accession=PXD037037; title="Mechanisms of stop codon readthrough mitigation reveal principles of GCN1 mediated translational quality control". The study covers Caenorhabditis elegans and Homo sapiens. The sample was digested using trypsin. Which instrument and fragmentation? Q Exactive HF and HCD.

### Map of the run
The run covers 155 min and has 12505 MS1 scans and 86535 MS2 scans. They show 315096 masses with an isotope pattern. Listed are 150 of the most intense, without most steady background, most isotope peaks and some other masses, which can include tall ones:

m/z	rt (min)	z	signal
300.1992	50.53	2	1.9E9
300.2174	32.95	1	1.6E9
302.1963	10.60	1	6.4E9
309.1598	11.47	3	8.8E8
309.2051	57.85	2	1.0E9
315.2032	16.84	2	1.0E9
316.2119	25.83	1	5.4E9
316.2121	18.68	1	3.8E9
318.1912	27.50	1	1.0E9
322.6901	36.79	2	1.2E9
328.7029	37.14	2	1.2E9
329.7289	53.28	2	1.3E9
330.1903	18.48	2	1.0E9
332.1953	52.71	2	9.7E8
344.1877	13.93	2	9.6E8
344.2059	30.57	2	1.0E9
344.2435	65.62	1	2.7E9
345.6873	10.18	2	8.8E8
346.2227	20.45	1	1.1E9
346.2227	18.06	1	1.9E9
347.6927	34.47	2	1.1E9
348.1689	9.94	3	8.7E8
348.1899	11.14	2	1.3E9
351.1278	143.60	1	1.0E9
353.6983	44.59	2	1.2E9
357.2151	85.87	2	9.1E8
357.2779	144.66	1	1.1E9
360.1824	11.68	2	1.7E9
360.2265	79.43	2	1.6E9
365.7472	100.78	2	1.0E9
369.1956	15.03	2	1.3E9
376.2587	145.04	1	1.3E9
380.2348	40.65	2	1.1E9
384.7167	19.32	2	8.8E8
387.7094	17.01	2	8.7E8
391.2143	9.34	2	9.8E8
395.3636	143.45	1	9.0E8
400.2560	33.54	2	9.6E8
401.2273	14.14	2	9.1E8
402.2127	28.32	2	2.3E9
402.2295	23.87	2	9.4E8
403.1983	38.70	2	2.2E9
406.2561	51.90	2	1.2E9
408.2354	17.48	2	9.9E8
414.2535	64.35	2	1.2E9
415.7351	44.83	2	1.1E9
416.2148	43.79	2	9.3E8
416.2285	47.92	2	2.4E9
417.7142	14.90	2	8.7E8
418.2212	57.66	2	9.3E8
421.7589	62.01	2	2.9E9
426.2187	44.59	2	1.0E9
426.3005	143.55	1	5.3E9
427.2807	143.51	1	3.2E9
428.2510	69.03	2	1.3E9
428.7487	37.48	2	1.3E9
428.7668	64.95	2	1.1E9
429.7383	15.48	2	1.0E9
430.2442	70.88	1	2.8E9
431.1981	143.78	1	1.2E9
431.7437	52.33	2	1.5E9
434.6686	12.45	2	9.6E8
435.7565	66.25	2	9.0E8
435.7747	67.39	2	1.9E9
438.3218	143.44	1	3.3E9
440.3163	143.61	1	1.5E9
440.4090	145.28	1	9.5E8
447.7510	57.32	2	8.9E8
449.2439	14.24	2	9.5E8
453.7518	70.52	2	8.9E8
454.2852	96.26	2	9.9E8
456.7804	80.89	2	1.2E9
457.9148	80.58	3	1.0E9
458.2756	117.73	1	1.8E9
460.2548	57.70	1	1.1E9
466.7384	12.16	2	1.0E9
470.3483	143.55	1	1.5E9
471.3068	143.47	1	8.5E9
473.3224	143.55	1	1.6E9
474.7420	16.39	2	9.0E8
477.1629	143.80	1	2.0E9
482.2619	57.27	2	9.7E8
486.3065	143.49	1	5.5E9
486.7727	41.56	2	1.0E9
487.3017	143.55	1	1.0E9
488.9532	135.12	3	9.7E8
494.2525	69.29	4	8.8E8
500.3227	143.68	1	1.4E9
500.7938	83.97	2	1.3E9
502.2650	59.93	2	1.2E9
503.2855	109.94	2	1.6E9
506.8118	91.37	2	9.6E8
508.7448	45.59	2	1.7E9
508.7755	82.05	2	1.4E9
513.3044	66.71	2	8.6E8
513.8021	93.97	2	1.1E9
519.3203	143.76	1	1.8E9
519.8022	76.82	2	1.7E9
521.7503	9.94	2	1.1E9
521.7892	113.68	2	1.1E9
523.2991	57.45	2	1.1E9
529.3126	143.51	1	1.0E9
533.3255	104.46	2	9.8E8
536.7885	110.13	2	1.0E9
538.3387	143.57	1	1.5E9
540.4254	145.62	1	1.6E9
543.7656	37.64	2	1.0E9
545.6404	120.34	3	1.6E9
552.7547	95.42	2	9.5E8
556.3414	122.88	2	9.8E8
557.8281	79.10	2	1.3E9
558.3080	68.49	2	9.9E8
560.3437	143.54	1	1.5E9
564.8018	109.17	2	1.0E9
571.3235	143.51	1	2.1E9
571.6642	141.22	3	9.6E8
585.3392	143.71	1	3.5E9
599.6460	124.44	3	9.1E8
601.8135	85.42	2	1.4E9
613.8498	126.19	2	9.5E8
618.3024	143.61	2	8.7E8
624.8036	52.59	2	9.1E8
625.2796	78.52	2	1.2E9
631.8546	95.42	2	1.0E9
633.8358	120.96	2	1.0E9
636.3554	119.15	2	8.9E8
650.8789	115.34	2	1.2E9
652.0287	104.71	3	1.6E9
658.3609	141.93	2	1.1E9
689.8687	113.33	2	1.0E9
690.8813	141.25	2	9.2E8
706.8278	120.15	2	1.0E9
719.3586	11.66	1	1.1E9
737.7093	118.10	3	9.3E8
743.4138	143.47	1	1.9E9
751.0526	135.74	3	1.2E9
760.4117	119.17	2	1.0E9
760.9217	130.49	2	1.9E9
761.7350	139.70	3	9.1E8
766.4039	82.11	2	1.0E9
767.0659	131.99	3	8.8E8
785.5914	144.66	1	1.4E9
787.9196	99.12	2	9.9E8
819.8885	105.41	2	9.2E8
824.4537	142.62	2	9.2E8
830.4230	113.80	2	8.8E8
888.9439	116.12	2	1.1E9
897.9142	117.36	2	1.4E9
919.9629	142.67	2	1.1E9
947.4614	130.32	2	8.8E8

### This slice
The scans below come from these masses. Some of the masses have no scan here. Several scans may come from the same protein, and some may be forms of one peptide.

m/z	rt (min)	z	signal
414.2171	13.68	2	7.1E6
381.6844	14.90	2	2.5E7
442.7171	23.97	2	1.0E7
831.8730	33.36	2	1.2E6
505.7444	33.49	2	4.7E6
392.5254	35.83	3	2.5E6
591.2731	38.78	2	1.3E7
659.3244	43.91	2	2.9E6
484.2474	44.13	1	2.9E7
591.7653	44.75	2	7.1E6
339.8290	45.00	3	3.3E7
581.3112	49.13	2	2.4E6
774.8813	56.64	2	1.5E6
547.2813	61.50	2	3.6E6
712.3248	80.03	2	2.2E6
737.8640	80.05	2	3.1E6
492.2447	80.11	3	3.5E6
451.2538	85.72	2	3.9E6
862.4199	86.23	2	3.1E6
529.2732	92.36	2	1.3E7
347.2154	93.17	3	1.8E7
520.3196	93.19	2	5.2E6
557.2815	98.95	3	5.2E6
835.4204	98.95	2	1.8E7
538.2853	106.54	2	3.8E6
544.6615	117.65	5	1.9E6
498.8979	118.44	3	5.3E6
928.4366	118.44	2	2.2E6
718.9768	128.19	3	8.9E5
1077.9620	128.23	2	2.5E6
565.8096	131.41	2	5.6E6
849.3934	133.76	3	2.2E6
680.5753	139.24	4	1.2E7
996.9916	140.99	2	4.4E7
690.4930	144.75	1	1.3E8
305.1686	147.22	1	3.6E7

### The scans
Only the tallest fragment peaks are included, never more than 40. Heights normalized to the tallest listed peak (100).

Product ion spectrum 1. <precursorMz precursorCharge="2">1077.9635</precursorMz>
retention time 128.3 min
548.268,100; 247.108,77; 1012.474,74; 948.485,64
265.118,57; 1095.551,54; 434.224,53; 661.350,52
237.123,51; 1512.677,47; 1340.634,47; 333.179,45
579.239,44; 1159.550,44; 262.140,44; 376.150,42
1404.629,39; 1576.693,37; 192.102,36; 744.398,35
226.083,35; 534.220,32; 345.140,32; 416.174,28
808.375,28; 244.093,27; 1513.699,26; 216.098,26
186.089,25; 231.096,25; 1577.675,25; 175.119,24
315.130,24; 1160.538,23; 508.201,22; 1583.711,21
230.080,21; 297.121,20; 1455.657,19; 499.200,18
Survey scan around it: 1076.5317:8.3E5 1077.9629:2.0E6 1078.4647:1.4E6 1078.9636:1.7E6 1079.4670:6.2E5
Likeliest peptide: YTENAGDGGMFGFM[+15.9949]INTADK
Confidence: firm, 99%
Matched peaks:
ion	m/z
int. NA	186.089
int. NT	216.098
int. EN-H2O	226.083
int. TE	231.096
a2	237.123
int. EN	244.093
b2-H2O	247.108
y2	262.140
b2	265.118
int. ENA-H2O	297.121
int. ENA	315.130
y3	333.179
int. TEN	345.140
b3-H2O	376.150
y4	434.224
int. FGFM[+15.9949]	499.200
b4	508.201
y5	548.268
b5	579.239
y6	661.350
y7	808.375
y9	1012.474
y10-CH4SO	1095.551
y10	1159.550
y13-CH4SO	1340.634
y13	1404.629
y14-CH4SO	1455.657
y15-CH4SO	1512.677
y15	1576.693
y16-CH4SO	1583.711

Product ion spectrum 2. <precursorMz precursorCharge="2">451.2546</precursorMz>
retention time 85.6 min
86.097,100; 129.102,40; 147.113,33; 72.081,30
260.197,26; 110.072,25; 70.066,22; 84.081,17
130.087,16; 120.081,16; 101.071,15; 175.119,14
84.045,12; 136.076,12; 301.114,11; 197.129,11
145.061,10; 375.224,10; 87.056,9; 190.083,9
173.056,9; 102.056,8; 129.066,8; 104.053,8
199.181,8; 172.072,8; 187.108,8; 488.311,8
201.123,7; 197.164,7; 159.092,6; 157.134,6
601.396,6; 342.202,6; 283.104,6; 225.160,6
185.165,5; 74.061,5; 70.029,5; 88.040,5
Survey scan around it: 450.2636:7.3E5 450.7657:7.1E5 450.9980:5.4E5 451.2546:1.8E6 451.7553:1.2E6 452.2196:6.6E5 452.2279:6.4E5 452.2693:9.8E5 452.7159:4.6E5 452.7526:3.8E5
Likeliest peptide: N[+0.9840]GQIIDLK
Confidence: good, 95%
Matched peaks:
ion	m/z
Imm-Q-NH3	84.045
Imm-K-NH3	84.081
Imm-L/I	86.097
a1	88.040
Imm-Q	101.071
y1-H2O	129.102
y1-NH3	130.087
a2	145.061
y1	147.113
b2	173.056
y2	260.197
b3-H2O	283.104
b3	301.114
int. IID	342.202
y3	375.224
y4	488.311
y5	601.396

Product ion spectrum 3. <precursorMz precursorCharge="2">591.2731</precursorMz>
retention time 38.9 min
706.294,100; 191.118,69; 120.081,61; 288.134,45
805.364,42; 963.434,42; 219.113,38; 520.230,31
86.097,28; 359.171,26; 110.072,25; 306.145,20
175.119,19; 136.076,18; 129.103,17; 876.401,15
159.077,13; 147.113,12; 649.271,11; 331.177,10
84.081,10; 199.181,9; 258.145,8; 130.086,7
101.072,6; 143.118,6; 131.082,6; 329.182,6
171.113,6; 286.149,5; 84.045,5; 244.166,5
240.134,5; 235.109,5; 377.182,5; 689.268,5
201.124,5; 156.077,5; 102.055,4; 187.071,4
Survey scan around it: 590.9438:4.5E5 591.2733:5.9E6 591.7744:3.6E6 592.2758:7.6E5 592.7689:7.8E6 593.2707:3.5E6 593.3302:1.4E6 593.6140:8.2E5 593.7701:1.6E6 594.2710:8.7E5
Likeliest peptide: AFSAVGEGC[+57.0215]QR
Confidence: firm, 99%
Matched peaks:
ion	m/z
Imm-E-H2O	84.045
Imm-Q	101.072
Imm-E	102.055
Imm-F	120.081
int. SA-CO	131.082
int. AV-CO	143.118
int. SA	159.077
int. AV	171.113
y1	175.119
int. GE	187.071
a2	191.118
b2	219.113
int. FS	235.109
int. SAV-H2O	240.134
int. SAV	258.145
y2-NH3	286.149
b3-H2O	288.134
b3	306.145
b4-H2O	359.171
b4	377.182
y4	520.230
y5	649.271
y6-NH3	689.268
y6	706.294
y7	805.364
y8	876.401
y9	963.434

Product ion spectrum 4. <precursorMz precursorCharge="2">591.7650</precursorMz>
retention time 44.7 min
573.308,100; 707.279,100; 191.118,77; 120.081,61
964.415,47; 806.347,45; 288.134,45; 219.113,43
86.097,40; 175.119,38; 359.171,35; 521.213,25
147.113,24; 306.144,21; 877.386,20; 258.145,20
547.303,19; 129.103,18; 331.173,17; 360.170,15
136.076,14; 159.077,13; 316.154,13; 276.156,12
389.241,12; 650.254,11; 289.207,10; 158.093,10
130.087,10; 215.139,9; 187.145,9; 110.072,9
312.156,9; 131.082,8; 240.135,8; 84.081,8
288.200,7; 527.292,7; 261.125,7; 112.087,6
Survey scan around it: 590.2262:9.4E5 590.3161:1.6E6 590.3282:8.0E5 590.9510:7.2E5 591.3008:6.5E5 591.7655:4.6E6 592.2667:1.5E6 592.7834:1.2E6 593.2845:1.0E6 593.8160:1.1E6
Against scan 3, the neutral mass is about 0.98 Da heavier. Recurring here: that scan's b2, b3 and y1. Moved by the same mass: scan 3's y4 to 521.213, y5 to 650.254, y6 to 707.279, y7 to 806.347, y8 to 877.386.
Likeliest peptide: AFSAVGEGC[+57.0215]Q[+0.9840]R
Confidence: firm, 98%
Matched peaks:
ion	m/z
Imm-R-NH3	112.087
Imm-F	120.081
int. SA-CO	131.082
y1-NH3	158.093
int. SA	159.077
y1	175.119
a2	191.118
b2	219.113
int. SAV-H2O	240.135
int. SAV	258.145
b3-H2O	288.134
b3	306.144
b4-H2O	359.171
y4	521.213
y5	650.254
y6	707.279
y7	806.347
y8	877.386
y9	964.415

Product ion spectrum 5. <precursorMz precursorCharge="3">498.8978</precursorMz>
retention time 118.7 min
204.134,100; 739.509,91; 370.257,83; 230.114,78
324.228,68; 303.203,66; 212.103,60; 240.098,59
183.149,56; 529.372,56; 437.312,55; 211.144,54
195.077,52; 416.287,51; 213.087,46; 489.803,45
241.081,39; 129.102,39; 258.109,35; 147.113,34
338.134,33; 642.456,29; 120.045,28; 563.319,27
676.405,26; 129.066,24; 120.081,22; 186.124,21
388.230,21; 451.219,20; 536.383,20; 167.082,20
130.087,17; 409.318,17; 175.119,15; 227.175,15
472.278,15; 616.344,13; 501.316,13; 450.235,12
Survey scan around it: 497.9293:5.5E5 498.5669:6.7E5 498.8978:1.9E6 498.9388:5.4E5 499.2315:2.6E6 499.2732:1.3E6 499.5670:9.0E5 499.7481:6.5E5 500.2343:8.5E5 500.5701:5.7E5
Likeliest peptide: no reliable match

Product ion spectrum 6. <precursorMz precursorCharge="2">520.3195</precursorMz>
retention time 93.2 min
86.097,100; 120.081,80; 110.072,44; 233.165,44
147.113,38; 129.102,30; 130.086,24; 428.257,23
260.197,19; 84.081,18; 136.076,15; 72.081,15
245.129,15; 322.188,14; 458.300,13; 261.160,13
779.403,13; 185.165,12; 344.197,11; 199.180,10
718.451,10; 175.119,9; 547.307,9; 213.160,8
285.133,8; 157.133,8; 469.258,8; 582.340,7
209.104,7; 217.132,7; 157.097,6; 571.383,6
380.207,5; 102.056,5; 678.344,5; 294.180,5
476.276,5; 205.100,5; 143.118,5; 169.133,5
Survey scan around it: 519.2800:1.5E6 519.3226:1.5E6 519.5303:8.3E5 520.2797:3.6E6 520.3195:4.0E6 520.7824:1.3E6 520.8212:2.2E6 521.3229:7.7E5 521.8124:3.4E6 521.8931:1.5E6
Likeliest peptide: LAHFLPTLK
Confidence: firm, 99%
Matched peaks:
ion	m/z
Imm-K-NH3	84.081
Imm-L/I	86.097
Imm-H	110.072
Imm-F	120.081
y1-H2O	129.102
y1-NH3	130.086
y1	147.113
a2	157.133
int. AH	209.104
int. FL-CO	233.165
y2	260.197
int. FL	261.160
int. HF	285.133
b3	322.188
y7 2+	428.257
y4	458.300
b4	469.258
y5	571.383
b5	582.340
y6	718.451

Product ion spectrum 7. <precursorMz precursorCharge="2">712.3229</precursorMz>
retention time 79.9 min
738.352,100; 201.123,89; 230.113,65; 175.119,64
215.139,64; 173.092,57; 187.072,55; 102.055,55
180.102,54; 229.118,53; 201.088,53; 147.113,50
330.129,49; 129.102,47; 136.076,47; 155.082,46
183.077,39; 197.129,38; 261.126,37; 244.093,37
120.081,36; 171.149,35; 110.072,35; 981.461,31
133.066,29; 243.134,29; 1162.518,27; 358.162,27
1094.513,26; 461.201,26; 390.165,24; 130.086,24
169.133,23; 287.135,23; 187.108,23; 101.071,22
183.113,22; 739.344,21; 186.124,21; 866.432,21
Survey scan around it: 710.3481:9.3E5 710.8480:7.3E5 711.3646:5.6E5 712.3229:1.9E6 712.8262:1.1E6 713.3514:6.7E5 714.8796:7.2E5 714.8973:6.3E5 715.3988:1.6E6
Likeliest peptide: unidentified

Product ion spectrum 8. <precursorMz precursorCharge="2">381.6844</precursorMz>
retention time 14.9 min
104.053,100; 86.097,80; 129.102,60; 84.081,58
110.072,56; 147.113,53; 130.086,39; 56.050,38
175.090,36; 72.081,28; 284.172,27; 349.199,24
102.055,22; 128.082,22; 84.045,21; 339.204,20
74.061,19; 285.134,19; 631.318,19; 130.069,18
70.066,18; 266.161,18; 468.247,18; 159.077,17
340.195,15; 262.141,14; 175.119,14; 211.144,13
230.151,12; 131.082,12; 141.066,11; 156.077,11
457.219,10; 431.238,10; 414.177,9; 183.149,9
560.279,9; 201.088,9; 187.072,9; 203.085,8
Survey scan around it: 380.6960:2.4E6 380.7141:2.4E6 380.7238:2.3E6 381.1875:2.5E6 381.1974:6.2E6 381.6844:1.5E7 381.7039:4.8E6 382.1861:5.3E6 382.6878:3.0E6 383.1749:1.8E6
Likeliest peptide: no confident match

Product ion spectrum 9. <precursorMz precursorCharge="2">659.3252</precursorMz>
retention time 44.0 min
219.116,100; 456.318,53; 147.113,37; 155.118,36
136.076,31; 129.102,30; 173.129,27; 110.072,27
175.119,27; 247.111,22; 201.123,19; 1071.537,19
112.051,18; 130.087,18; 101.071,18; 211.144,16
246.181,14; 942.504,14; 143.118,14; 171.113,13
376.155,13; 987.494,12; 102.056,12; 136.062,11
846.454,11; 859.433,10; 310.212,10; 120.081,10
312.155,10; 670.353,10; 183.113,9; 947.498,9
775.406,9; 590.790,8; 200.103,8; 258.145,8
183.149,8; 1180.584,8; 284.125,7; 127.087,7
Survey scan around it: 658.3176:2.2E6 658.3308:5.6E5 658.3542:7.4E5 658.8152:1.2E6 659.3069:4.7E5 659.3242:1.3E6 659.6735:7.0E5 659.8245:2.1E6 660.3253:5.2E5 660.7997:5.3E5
Likeliest peptide: M[+15.9949]VENDEQPLVK
Confidence: firm, 99%
Matched peaks:
ion	m/z
Imm-Q	101.071
Imm-E	102.056
y1-H2O	129.102
y1-NH3	130.087
y1	147.113
b2-CH4SO	183.113
a2	219.116
y2	246.181
b2	247.111
int. PLV	310.212
b3-CH4SO	312.155
b3	376.155
y4	456.318
y8	942.504
y9	1071.537

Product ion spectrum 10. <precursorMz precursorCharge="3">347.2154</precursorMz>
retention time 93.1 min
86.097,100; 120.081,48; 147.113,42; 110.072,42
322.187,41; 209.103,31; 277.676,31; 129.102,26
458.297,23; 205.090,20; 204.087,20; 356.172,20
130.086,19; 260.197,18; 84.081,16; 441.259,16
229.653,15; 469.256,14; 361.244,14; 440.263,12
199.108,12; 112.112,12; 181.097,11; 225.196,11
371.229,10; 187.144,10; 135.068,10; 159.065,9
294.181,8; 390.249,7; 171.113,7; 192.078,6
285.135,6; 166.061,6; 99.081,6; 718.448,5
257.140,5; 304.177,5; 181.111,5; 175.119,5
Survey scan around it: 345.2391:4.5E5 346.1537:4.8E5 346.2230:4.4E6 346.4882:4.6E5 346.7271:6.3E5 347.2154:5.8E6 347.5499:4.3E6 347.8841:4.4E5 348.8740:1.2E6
The same neutral mass as scan 6, at another charge and at about the same time. Recurring here: scan 6's b3, b4, y1, y2, y4 and y6.
Likeliest peptide: LAHFLPTLK
Confidence: firm, 99%
Matched peaks:
ion	m/z
Imm-K-NH3	84.081
Imm-L/I	86.097
Imm-H	110.072
Imm-F	120.081
y1-H2O	129.102
y1-NH3	130.086
y1	147.113
int. PT-CO	171.113
int. PT-H2O	181.097
int. PT	199.108
int. AH	209.103
y4 2+	229.653
int. HF-CO	257.140
y2	260.197
int. HF	285.135
b3-H2O	304.177
b3	322.187
int. AHF	356.172
y3	361.244
a4	441.259
y4	458.297
b4	469.256
y6	718.448

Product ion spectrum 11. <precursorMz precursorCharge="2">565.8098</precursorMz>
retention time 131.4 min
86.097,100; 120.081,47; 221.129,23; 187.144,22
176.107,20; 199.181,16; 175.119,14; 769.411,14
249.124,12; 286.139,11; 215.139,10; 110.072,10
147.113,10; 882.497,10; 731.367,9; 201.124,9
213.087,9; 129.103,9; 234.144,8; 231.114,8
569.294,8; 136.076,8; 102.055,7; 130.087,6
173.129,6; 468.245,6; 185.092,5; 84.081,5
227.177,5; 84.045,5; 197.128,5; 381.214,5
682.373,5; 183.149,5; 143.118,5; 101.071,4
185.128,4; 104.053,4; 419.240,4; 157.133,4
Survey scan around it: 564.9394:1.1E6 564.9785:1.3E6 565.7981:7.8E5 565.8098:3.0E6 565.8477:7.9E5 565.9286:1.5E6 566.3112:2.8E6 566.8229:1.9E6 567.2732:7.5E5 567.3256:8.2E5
Likeliest peptide: FTISLTSFSK
Confidence: firm, 99%
Matched peaks:
ion	m/z
Imm-K-NH3	84.081
Imm-L/I	86.097
Imm-F	120.081
y1-H2O	129.103
y1-NH3	130.087
y1	147.113
int. IS-CO	173.129
int. TI-CO	187.144
int. TI-H2O	197.128
int. IS	201.124
int. TI	215.139
a2	221.129
b2-H2O	231.114
y2	234.144
b2	249.124
y3	381.214
y4	468.245
y5	569.294
y6	682.373
y7	769.411
y8	882.497

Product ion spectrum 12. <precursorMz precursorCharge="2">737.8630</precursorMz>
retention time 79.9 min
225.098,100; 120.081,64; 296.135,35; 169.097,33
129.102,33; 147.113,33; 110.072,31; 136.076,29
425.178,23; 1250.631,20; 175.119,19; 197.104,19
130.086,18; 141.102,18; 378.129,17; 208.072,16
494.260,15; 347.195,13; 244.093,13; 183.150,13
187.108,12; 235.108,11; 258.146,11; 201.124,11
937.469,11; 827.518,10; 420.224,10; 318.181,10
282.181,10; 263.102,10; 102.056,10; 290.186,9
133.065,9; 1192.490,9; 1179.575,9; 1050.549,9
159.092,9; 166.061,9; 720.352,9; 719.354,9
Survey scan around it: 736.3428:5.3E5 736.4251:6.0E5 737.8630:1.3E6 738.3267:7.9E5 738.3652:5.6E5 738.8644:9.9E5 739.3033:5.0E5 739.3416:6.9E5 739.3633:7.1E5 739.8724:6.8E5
Likeliest peptide: SHAELSINEFAEK
Confidence: firm, 99%
Matched peaks:
ion	m/z
Imm-E	102.056
Imm-H	110.072
Imm-F	120.081
y1-H2O	129.102
y1-NH3	130.086
y1	147.113
a2	197.104
int. LS	201.124
b2	225.098
int. NE	244.093
y2-H2O	258.146
b3	296.135
y3	347.195
b4	425.178
y4	494.260
y8	937.469
y9	1050.549
y10	1179.575
y11	1250.631

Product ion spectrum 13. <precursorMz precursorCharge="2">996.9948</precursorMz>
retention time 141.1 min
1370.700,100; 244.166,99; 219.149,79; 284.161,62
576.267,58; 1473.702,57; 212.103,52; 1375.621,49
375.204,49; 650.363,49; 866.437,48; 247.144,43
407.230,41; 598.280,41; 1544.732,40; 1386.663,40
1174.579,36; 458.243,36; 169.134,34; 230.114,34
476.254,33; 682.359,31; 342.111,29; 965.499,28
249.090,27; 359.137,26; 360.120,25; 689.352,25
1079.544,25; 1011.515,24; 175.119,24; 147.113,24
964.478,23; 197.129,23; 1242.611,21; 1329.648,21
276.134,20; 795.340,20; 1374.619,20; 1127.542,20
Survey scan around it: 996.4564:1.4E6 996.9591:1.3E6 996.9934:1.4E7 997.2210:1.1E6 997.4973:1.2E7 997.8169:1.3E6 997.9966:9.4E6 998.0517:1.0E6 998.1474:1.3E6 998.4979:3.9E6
Likeliest peptide: FVQTM[+15.9949]PVYTDIFQYPK
Confidence: firm, 99%
Matched peaks:
ion	m/z
y1	147.113
int. PV-CO	169.134
int. PV	197.129
int. QT-H2O	212.103
a2	219.149
int. QT	230.114
y2	244.166
b2	247.144
int. TM[+15.9949]	249.090
int. FQ	276.134
b3	375.204
y3	407.230
b4-H2O	458.243
b4	476.254
int. PVYTD	576.267
y5	682.359
int. PVYTDI	689.352
y8	1011.515
y9	1174.579
y11	1370.700

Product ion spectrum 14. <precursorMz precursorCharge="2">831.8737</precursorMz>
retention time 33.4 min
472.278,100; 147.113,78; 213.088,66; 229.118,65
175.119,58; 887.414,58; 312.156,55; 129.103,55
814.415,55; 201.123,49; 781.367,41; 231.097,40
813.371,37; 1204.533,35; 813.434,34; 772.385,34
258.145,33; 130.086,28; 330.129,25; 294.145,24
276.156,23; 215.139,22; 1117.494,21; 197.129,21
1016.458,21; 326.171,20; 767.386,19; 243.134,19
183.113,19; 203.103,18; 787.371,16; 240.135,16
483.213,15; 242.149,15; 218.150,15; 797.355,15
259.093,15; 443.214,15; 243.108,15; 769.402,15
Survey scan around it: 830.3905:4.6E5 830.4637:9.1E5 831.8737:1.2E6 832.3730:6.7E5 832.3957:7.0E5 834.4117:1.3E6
Likeliest peptide: ETVESTEN[+0.9840]GNEPVEK
Confidence: firm, 98%
Matched peaks:
ion	m/z
y1-H2O	129.103
y1-NH3	130.086
y1	147.113
int. TV-H2O	183.113
int. PV	197.129
int. TV	201.123
a2	203.103
b2-H2O	213.088
int. VE	229.118
b2	231.097
y2-H2O	258.145
y2	276.156
b3-H2O	312.156
int. EPV	326.171
y4	472.278
y7	772.385
y8	887.414
y9	1016.458
y10	1117.494
y11	1204.533

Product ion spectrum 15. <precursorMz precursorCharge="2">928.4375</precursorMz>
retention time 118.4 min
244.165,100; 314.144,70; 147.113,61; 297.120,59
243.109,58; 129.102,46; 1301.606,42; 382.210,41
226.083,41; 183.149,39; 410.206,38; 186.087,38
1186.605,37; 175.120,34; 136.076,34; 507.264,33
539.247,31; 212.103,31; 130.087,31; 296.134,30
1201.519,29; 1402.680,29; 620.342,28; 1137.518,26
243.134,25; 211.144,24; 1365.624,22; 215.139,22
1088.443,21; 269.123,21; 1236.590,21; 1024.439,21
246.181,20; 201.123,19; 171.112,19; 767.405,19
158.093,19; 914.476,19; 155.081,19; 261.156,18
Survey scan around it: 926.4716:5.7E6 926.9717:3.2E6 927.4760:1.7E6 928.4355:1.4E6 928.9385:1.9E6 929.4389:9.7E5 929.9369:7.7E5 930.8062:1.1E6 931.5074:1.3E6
Likeliest peptide: QNAIEVIC[+57.0215]SYM[+15.9949]ESAPK
Confidence: good, 90%
Matched peaks:
ion	m/z
y1-H2O	129.102
y1-NH3	130.087
Imm-Y	136.076
y1	147.113
int. NA-CO	158.093
int. NA	186.087
int. IE-CO	215.139
b2-NH3	226.083
b2	243.109
int. IE	243.134
y2	244.165
b3-H2O	296.134
b3-NH3	297.120
b3	314.144
b4-NH3	410.206
b5-NH3	539.247
y9-CH4SO	1024.439
y9	1088.443
y10-CH4SO	1137.518
y10	1201.519
y11-CH4SO	1236.590

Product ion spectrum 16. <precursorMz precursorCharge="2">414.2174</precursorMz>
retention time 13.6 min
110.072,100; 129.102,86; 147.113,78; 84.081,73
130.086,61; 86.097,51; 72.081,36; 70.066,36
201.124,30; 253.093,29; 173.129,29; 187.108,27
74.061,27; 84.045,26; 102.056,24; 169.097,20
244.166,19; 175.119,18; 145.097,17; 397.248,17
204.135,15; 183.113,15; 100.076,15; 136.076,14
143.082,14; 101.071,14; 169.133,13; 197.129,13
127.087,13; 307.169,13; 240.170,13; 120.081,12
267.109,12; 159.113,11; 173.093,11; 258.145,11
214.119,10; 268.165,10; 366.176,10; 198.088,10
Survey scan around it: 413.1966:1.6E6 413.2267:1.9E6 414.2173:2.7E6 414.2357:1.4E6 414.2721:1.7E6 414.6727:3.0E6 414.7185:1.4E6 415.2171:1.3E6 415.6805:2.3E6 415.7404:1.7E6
Likeliest peptide: HDLVSEK
Confidence: fair, 75%
Matched peaks:
ion	m/z
Imm-V	72.081
Imm-E-H2O	84.045
Imm-K-NH3	84.081
Imm-L/I	86.097
Imm-E	102.056
Imm-H	110.072
y1-H2O	129.102
y1-NH3	130.086
y1	147.113
b2	253.093
y2-H2O	258.145
b3	366.176

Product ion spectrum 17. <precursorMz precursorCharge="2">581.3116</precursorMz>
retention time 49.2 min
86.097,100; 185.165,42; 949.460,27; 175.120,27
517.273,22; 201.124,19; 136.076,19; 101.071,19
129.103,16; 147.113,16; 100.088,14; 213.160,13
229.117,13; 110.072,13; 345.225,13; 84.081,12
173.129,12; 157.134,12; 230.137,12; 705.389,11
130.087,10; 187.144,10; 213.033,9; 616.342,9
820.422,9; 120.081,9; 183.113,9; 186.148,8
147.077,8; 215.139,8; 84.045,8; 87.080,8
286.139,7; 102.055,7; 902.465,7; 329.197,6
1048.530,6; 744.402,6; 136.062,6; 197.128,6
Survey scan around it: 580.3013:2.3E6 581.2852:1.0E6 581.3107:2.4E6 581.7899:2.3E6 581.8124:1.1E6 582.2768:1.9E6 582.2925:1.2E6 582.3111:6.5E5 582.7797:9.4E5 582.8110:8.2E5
Likeliest peptide: IVEDTSQLTR
Confidence: firm, 99%
Matched peaks:
ion	m/z
Imm-E-H2O	84.045
Imm-L/I	86.097
Imm-Q	101.071
Imm-E	102.055
y1	175.120
a2	185.165
int. LT-CO	187.144
int. LT-H2O	197.128
int. VE-CO	201.124
b2	213.160
int. LT	215.139
int. VE	229.117
y6	705.389
y7	820.422
y8	949.460
y9	1048.530

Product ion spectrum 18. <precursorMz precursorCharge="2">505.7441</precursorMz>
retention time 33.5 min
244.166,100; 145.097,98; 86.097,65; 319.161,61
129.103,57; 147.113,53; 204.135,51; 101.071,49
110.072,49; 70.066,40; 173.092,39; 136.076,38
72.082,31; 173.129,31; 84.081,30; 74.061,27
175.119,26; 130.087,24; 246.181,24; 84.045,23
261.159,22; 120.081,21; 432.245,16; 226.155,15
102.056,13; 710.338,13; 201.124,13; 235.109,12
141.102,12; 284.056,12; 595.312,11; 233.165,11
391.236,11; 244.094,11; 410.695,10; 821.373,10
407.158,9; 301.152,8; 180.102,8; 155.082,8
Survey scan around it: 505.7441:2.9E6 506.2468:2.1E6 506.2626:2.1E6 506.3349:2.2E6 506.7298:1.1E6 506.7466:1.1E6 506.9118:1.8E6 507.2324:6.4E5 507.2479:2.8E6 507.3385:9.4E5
Likeliest peptide: TAQDYLN[+0.9840]GK
Confidence: firm, 99%
Matched peaks:
ion	m/z
a1	74.061
Imm-Q-NH3	84.045
Imm-K-NH3	84.081
Imm-L/I	86.097
Imm-Q	101.071
y1-H2O	129.103
y1-NH3	130.087
Imm-Y	136.076
a2	145.097
y1	147.113
b2-H2O	155.082
b2	173.092
y2	204.135
int. QD	244.094
b3	301.152
y3	319.161
int. QDY	407.158
y7-H2O 2+	410.695
y4	432.245
y5	595.312
y6	710.338
y7-NH3	821.373

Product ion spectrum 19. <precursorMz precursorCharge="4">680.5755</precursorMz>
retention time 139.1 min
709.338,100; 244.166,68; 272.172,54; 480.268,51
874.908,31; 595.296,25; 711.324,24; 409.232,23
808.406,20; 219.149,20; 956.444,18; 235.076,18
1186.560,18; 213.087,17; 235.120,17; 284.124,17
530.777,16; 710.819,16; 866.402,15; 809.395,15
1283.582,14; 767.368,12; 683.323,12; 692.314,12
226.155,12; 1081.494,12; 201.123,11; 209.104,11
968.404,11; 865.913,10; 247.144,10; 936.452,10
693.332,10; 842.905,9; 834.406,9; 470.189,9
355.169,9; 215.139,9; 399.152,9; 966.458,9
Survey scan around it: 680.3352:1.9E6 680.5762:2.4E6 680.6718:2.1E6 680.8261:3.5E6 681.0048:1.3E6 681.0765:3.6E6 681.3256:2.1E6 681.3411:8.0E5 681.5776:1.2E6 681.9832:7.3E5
Likeliest peptide: SM[+15.9949]EPHIEQIMAHITNYVNDAHPR
Confidence: firm, 99%
Matched peaks:
ion	m/z
int. AH	209.104
int. IT	215.139
b2	235.076
int. PH	235.120
y2	272.172
y6 2+	355.169
y3	409.232
y4	480.268
y5	595.296
a6	683.323
y6-NH3	692.314
y6	709.338
b12 2+	710.819
b6	711.324
b13 2+	767.368
y7	808.406
b15-H2O 2+	865.913
b15-NH3 2+	866.402
b15 2+	874.908
b16 2+	956.444
b8	968.404
b9	1081.494
y10	1186.560
b11	1283.582

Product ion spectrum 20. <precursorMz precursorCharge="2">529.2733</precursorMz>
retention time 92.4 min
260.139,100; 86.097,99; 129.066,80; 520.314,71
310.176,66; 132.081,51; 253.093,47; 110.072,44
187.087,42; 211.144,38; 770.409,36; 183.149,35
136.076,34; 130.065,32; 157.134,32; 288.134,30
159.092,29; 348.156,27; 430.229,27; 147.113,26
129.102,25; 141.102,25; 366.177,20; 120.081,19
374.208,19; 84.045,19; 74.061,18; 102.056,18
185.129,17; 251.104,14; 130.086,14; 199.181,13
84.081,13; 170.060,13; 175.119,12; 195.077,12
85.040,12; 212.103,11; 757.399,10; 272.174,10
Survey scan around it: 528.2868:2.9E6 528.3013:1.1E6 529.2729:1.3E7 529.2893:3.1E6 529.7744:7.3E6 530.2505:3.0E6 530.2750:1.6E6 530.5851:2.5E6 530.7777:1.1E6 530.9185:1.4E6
Likeliest peptide: TWSYPIYK
Confidence: firm, 99%
Matched peaks:
ion	m/z
a1	74.061
Imm-K-NH3	84.081
Imm-L/I	86.097
y1-H2O	129.102
y1-NH3	130.086
Imm-Y	136.076
y1	147.113
Imm-W	159.092
int. PI-CO	183.149
int. PI	211.144
int. SY	251.104
a2	260.139
b2	288.134
y2	310.176
int. SYP	348.156
int. YPI	374.208
y4	520.314
y6	770.409

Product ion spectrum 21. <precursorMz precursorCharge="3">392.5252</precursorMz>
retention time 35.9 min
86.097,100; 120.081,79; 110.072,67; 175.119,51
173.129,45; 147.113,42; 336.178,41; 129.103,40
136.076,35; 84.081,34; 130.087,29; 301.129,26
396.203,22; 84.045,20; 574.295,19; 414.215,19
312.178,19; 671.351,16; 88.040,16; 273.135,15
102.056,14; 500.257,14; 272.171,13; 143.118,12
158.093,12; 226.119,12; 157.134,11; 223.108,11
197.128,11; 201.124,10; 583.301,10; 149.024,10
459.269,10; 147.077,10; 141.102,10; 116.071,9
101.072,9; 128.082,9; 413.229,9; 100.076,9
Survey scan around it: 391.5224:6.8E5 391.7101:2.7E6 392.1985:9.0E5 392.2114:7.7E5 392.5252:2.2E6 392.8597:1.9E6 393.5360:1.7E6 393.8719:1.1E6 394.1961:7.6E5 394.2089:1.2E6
Likeliest peptide: HYIFDSTHR
Confidence: firm, 99%
Matched peaks:
ion	m/z
Imm-L/I	86.097
Imm-D	88.040
Imm-H	110.072
Imm-F	120.081
Imm-Y	136.076
y1-NH3	158.093
y1	175.119
a2	273.135
b2	301.129
y2	312.178
b3-H2O	396.203
y3	413.229
b3	414.215
y4	500.257

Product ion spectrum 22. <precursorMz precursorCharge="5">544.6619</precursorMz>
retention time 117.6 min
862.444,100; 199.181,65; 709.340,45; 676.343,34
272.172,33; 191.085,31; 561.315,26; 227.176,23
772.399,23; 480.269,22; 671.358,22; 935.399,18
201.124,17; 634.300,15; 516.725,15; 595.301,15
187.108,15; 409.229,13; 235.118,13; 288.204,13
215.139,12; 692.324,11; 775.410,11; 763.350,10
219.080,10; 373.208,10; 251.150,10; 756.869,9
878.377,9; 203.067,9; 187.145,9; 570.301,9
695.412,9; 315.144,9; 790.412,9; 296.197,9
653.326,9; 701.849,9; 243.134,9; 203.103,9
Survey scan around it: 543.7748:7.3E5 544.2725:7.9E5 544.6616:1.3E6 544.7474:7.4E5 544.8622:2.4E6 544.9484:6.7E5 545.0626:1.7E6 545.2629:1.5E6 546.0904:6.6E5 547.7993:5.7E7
The same neutral mass as scan 19, in a different charge state, but 22 min earlier. A modification may sit on another residue here, which would move the fragments between the two sites. Shared peaks include scan 19's y2, y3, y4, y5 and y6.
Likeliest peptide: SMEPHIEQIM[+15.9949]AHITNYVNDAHPR
Confidence: good, 85%
Matched peaks:
ion	m/z
a2	191.085
b2	219.080
y2	272.172
y3	409.229
y4	480.269
y5	595.301
y6	709.340
b8-NH3	935.399

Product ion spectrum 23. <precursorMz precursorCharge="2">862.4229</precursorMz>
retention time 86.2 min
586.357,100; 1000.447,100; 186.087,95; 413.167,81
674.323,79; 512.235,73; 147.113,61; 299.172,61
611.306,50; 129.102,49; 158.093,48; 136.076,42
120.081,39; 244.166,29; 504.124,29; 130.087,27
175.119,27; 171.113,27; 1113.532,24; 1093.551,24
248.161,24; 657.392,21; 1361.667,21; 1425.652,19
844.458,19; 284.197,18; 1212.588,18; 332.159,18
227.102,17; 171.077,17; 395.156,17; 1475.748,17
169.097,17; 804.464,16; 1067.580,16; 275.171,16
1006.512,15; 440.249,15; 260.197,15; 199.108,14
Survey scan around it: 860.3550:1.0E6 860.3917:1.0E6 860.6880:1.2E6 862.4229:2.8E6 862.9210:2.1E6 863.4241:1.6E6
Likeliest peptide: NAIGQM[+15.9949]SSDFAPTLQK
Confidence: firm, 99%
Matched peaks:
ion	m/z
Imm-F	120.081
y1-H2O	129.102
y1-NH3	130.087
y1	147.113
a2	158.093
b2	186.087
y2	275.171
b3	299.172
int. PTLQ	440.249
y5	586.357
y6	657.392
y7	804.464
y9	1006.512
y10	1093.551
y13-CH4SO	1361.667

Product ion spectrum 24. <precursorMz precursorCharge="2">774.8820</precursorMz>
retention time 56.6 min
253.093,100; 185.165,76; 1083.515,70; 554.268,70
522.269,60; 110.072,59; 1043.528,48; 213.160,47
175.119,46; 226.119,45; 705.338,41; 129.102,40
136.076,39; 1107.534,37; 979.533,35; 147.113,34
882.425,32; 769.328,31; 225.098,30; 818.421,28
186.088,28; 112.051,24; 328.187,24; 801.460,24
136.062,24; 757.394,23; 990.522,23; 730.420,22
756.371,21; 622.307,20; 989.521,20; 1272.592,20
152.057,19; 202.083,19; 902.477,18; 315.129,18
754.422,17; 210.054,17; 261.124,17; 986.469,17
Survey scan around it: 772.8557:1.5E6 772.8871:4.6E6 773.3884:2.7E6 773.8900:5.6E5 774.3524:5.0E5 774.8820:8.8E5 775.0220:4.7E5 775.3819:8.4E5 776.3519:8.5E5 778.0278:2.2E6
Likeliest peptide: VLDNPQIM[+15.9949]QM[+15.9949]ATR
Confidence: firm, 99%
Matched peaks:
ion	m/z
y1	175.119
a2	185.165
b2	213.160
b3	328.187
y9-CH4SO 2+	522.269
y9 2+	554.268
y5	622.307
y6-CH4SO	705.338
y6	769.328
y7-CH4SO	818.421
y7	882.425
y9-CH4SO	1043.528
y9	1107.534

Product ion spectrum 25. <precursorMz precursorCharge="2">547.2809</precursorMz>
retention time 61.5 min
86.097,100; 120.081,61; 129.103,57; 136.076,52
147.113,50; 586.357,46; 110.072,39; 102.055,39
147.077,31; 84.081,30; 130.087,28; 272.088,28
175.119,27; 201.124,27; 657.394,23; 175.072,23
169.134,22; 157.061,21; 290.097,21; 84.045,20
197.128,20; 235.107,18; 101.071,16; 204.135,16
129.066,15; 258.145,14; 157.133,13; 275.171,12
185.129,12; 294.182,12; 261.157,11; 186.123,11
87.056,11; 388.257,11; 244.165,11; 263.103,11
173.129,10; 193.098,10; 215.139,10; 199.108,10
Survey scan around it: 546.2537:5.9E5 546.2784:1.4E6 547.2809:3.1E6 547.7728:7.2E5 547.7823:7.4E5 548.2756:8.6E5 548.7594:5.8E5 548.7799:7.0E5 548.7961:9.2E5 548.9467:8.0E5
Relative to scan 23, the neutral mass is about 630.28 Da lighter. The peaks in common include scan 23's y1, y2, y5 and y6.
Likeliest peptide: SSDFAPTLQK
Confidence: firm, 99%
Matched peaks:
ion	m/z
Imm-Q-NH3	84.045
Imm-K-NH3	84.081
Imm-L/I	86.097
Imm-Q	101.071
Imm-F	120.081
y1-H2O	129.103
y1-NH3	130.087
a2	147.077
y1	147.113
b2-H2O	157.061
b2	175.072
int. TL-H2O	197.128
int. PT	199.108
int. TL	215.139
int. DF-CO	235.107
y2-NH3	258.145
int. DF	263.103
b3-H2O	272.088
y2	275.171
b3	290.097
y3	388.257
y5	586.357
y6	657.394

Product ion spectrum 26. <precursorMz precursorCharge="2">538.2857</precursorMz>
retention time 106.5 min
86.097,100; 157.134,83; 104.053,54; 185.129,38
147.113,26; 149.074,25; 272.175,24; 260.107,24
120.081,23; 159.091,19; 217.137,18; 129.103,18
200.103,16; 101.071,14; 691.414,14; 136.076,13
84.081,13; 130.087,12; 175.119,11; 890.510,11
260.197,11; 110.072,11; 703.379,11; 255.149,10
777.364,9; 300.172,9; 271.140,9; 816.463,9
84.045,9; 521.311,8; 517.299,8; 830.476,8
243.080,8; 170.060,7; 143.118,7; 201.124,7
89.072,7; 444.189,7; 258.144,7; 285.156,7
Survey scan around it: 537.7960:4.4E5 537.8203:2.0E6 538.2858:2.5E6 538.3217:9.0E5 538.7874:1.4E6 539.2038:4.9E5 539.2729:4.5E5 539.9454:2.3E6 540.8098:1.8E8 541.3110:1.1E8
Likeliest peptide: MQLWEQLK
Confidence: firm, 99%
Matched peaks:
ion	m/z
Imm-E-H2O	84.045
Imm-K-NH3	84.081
Imm-L/I	86.097
Imm-Q	101.071
Imm-M	104.053
y1-H2O	129.103
y1-NH3	130.087
y1	147.113
Imm-W	159.091
b2-NH3	243.080
b2	260.107
y2	260.197
int. WEQ	444.189
y4	517.299
y5	703.379
y6	816.463

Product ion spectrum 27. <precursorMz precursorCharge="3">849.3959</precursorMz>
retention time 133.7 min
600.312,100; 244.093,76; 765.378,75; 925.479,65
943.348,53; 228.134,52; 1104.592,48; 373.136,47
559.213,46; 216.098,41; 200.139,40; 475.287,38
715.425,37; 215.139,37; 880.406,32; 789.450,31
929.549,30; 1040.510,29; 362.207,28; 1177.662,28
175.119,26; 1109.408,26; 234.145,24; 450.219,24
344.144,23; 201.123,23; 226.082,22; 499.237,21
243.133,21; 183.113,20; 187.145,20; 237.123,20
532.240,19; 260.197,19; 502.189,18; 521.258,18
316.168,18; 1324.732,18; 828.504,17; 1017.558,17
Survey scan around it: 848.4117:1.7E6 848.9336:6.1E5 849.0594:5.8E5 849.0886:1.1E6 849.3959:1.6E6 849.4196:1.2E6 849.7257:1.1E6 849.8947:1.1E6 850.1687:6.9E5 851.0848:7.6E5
Likeliest peptide: IEM[+15.9949]DDHGEPSWQSDLNTVLNTK as its M+1 isotope
Confidence: good, 85%
Matched peaks:
ion	m/z
a2	215.139
b2	243.133
y3	362.207
y4	475.287
y7	789.450
b8	943.348
y9	1017.558
y10	1104.592

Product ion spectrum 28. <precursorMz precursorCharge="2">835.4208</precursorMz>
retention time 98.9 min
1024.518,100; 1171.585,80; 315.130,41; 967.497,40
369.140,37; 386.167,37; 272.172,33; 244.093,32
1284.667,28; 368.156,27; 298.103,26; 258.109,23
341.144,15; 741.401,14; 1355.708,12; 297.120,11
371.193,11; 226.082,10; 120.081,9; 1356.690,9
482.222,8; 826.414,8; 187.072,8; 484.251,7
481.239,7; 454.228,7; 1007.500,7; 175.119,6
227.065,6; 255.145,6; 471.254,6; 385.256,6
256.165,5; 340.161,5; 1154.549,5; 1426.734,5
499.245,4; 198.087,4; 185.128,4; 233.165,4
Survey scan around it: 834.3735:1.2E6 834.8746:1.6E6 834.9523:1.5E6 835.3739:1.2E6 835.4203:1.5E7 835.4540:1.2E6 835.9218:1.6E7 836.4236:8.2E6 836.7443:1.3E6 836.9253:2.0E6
Likeliest peptide: QDAALFGPENQNLPR
Confidence: firm, 99%
Matched peaks:
ion	m/z
Imm-F	120.081
y1	175.119
int. AL	185.128
int. DA	187.072
b2-H2O	226.082
b2-NH3	227.065
b2	244.093
y2-NH3	255.145
int. AAL	256.165
int. DAA	258.109
y2	272.172
b3-H2O	297.120
b3-NH3	298.103
b3	315.130
int. PEN	341.144
b4-H2O	368.156
b4-NH3	369.140
int. DAAL	371.193
y3	385.256
b4	386.167
b5-H2O	481.239
b5-NH3	482.222
y8 2+	484.251
y6	741.401
precursor-H2O 2+	826.414
y8	967.497
y9-NH3	1007.500
y9	1024.518
y10-NH3	1154.549
y10	1171.585
y11	1284.667
y12	1355.708
y13	1426.734

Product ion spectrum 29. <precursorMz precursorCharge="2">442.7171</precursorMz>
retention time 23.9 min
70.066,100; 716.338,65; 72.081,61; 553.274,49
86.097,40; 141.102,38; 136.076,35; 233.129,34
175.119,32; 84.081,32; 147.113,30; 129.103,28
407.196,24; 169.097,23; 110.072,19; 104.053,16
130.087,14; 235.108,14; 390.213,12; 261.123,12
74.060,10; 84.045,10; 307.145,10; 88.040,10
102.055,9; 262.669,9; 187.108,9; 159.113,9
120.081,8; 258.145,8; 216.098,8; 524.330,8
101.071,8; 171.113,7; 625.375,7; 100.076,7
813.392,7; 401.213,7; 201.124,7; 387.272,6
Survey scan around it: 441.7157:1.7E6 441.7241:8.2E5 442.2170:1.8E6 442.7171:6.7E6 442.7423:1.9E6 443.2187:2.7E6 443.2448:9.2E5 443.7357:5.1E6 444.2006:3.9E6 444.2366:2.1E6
Likeliest peptide: APYYNTR
Confidence: firm, 99%
Matched peaks:
ion	m/z
Imm-P	70.066
Imm-T	74.060
Imm-Y	136.076
a2	141.102
b2	169.097
y1	175.119
int. NT	216.098
int. PY-CO	233.129
int. PY	261.123
y3	390.213
y6 2+	407.196
y4	553.274
y5	716.338
y6	813.392

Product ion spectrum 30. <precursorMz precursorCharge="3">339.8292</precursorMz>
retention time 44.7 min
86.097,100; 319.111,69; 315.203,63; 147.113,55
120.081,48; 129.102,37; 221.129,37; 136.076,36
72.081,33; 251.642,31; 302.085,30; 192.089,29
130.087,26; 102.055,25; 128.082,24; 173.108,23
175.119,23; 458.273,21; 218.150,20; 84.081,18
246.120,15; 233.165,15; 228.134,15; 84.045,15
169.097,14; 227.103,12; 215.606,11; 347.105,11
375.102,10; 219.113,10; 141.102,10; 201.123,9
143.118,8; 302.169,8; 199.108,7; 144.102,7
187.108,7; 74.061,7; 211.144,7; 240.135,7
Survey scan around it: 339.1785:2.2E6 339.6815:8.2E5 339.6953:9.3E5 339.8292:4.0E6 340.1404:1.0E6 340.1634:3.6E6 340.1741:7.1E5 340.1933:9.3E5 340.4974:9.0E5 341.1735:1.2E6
Likeliest peptide: EETDEPVAK
Confidence: fair, 75%
Matched peaks:
ion	m/z
Imm-V	72.081
y1 2+	74.061
Imm-E-H2O	84.045
Imm-K-NH3	84.081
a1	102.055
y1-H2O	129.102
y1-NH3	130.087
y1	147.113
y2-NH3	201.123
y2	218.150

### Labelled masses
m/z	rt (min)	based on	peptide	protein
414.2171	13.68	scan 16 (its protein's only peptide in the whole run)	HDLVSEK (uncertain)	Ras-related protein Rab-18 (Q9BL44), if the peptide is right (rests on one peptide)
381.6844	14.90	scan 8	not assigned	-
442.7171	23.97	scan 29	APYYNTR	C34H4.1
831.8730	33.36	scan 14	ETVESTEN[+0.9840]GNEPVEK	gldi-11
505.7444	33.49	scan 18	TAQDYLN[+0.9840]GK	rpn-9
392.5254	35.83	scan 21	HYIFDSTHR	prx-3
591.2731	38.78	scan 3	AFSAVGEGC[+57.0215]QR	imb-3
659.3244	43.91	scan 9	M[+15.9949]VENDEQPLVK	prx-3
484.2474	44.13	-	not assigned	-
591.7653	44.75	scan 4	AFSAVGEGC[+57.0215]Q[+0.9840]R	imb-3
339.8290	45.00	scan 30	EETDEPVAK (uncertain)	gldi-11, if the peptide is right
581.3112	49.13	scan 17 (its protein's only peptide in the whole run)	IVEDTSQLTR	tag-278 (rests on one peptide)
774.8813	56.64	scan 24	VLDNPQIM[+15.9949]QM[+15.9949]ATR	rpn-9
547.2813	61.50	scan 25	SSDFAPTLQK	imb-3
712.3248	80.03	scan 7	not assigned	-
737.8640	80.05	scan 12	SHAELSINEFAEK	DUF38 domain-containing protein (A7LPJ5)
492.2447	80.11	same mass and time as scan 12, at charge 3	SHAELSINEFAEK	DUF38 domain-containing protein (A7LPJ5)
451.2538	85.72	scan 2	N[+0.9840]GQIIDLK	rpn-9
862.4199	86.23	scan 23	NAIGQM[+15.9949]SSDFAPTLQK	imb-3
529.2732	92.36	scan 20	TWSYPIYK	Uncharacterized protein (C9IY21)
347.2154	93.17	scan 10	LAHFLPTLK	imb-3
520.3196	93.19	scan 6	LAHFLPTLK	imb-3
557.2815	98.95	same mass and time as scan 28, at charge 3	QDAALFGPENQNLPR	imb-3
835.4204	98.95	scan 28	QDAALFGPENQNLPR	imb-3
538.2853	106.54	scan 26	MQLWEQLK	prx-3
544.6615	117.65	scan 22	SMEPHIEQIM[+15.9949]AHITNYVNDAHPR	imb-3
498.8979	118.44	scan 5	not assigned	-
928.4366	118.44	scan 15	QNAIEVIC[+57.0215]SYM[+15.9949]ESAPK	imb-3
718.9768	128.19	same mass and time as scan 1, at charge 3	YTENAGDGGMFGFM[+15.9949]INTADK	C34H4.1
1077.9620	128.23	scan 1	YTENAGDGGMFGFM[+15.9949]INTADK	C34H4.1
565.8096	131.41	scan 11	FTISLTSFSK	DUF38 domain-containing protein (A7LPJ5)
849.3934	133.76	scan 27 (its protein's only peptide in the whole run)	IEM[+15.9949]DDHGEPSWQSDLNTVLNTK as its M+1 isotope	npp-27 (rests on one peptide)
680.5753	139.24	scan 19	SM[+15.9949]EPHIEQIMAHITNYVNDAHPR	imb-3
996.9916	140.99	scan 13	FVQTM[+15.9949]PVYTDIFQYPK	C34H4.1
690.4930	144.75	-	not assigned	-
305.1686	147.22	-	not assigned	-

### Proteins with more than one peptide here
- Scans 1, 13 and 29: 3 peptides of Amine oxidase (C34H4.1, O45144). These scans cover residues 157-163, 278-297 and 316-331 of its 397 residues.
- Scans 2, 18 and 24: 3 peptides of 26S proteasome non-ATPase regulatory subunit 13 (rpn-9, Q22253). These scans cover residues 2-10, 131-138 and 349-361 of its 387 residues.
- Scans 3, 4, 6, 10, 15, 19, 22, 23, 25 and 28: 7 peptides of Importin N-terminal domain-containing protein (imb-3, Q9N5V3). These scans cover residues 161-169, 272-287, 378-411, 418-433 and 1016-1030 of its 1092 residues.
- Scans 9, 21 and 26: 3 peptides of Peroxisomal biogenesis factor 3 (prx-3, Q18028). These scans cover residues 55-63, 105-112 and 303-313 of its 353 residues.
- Scans 11 and 12: 2 peptides of DUF38 domain-containing protein (CELE_F10A3.17, A7LPJ5). These scans cover residues 45-57 and 176-185 of its 255 residues.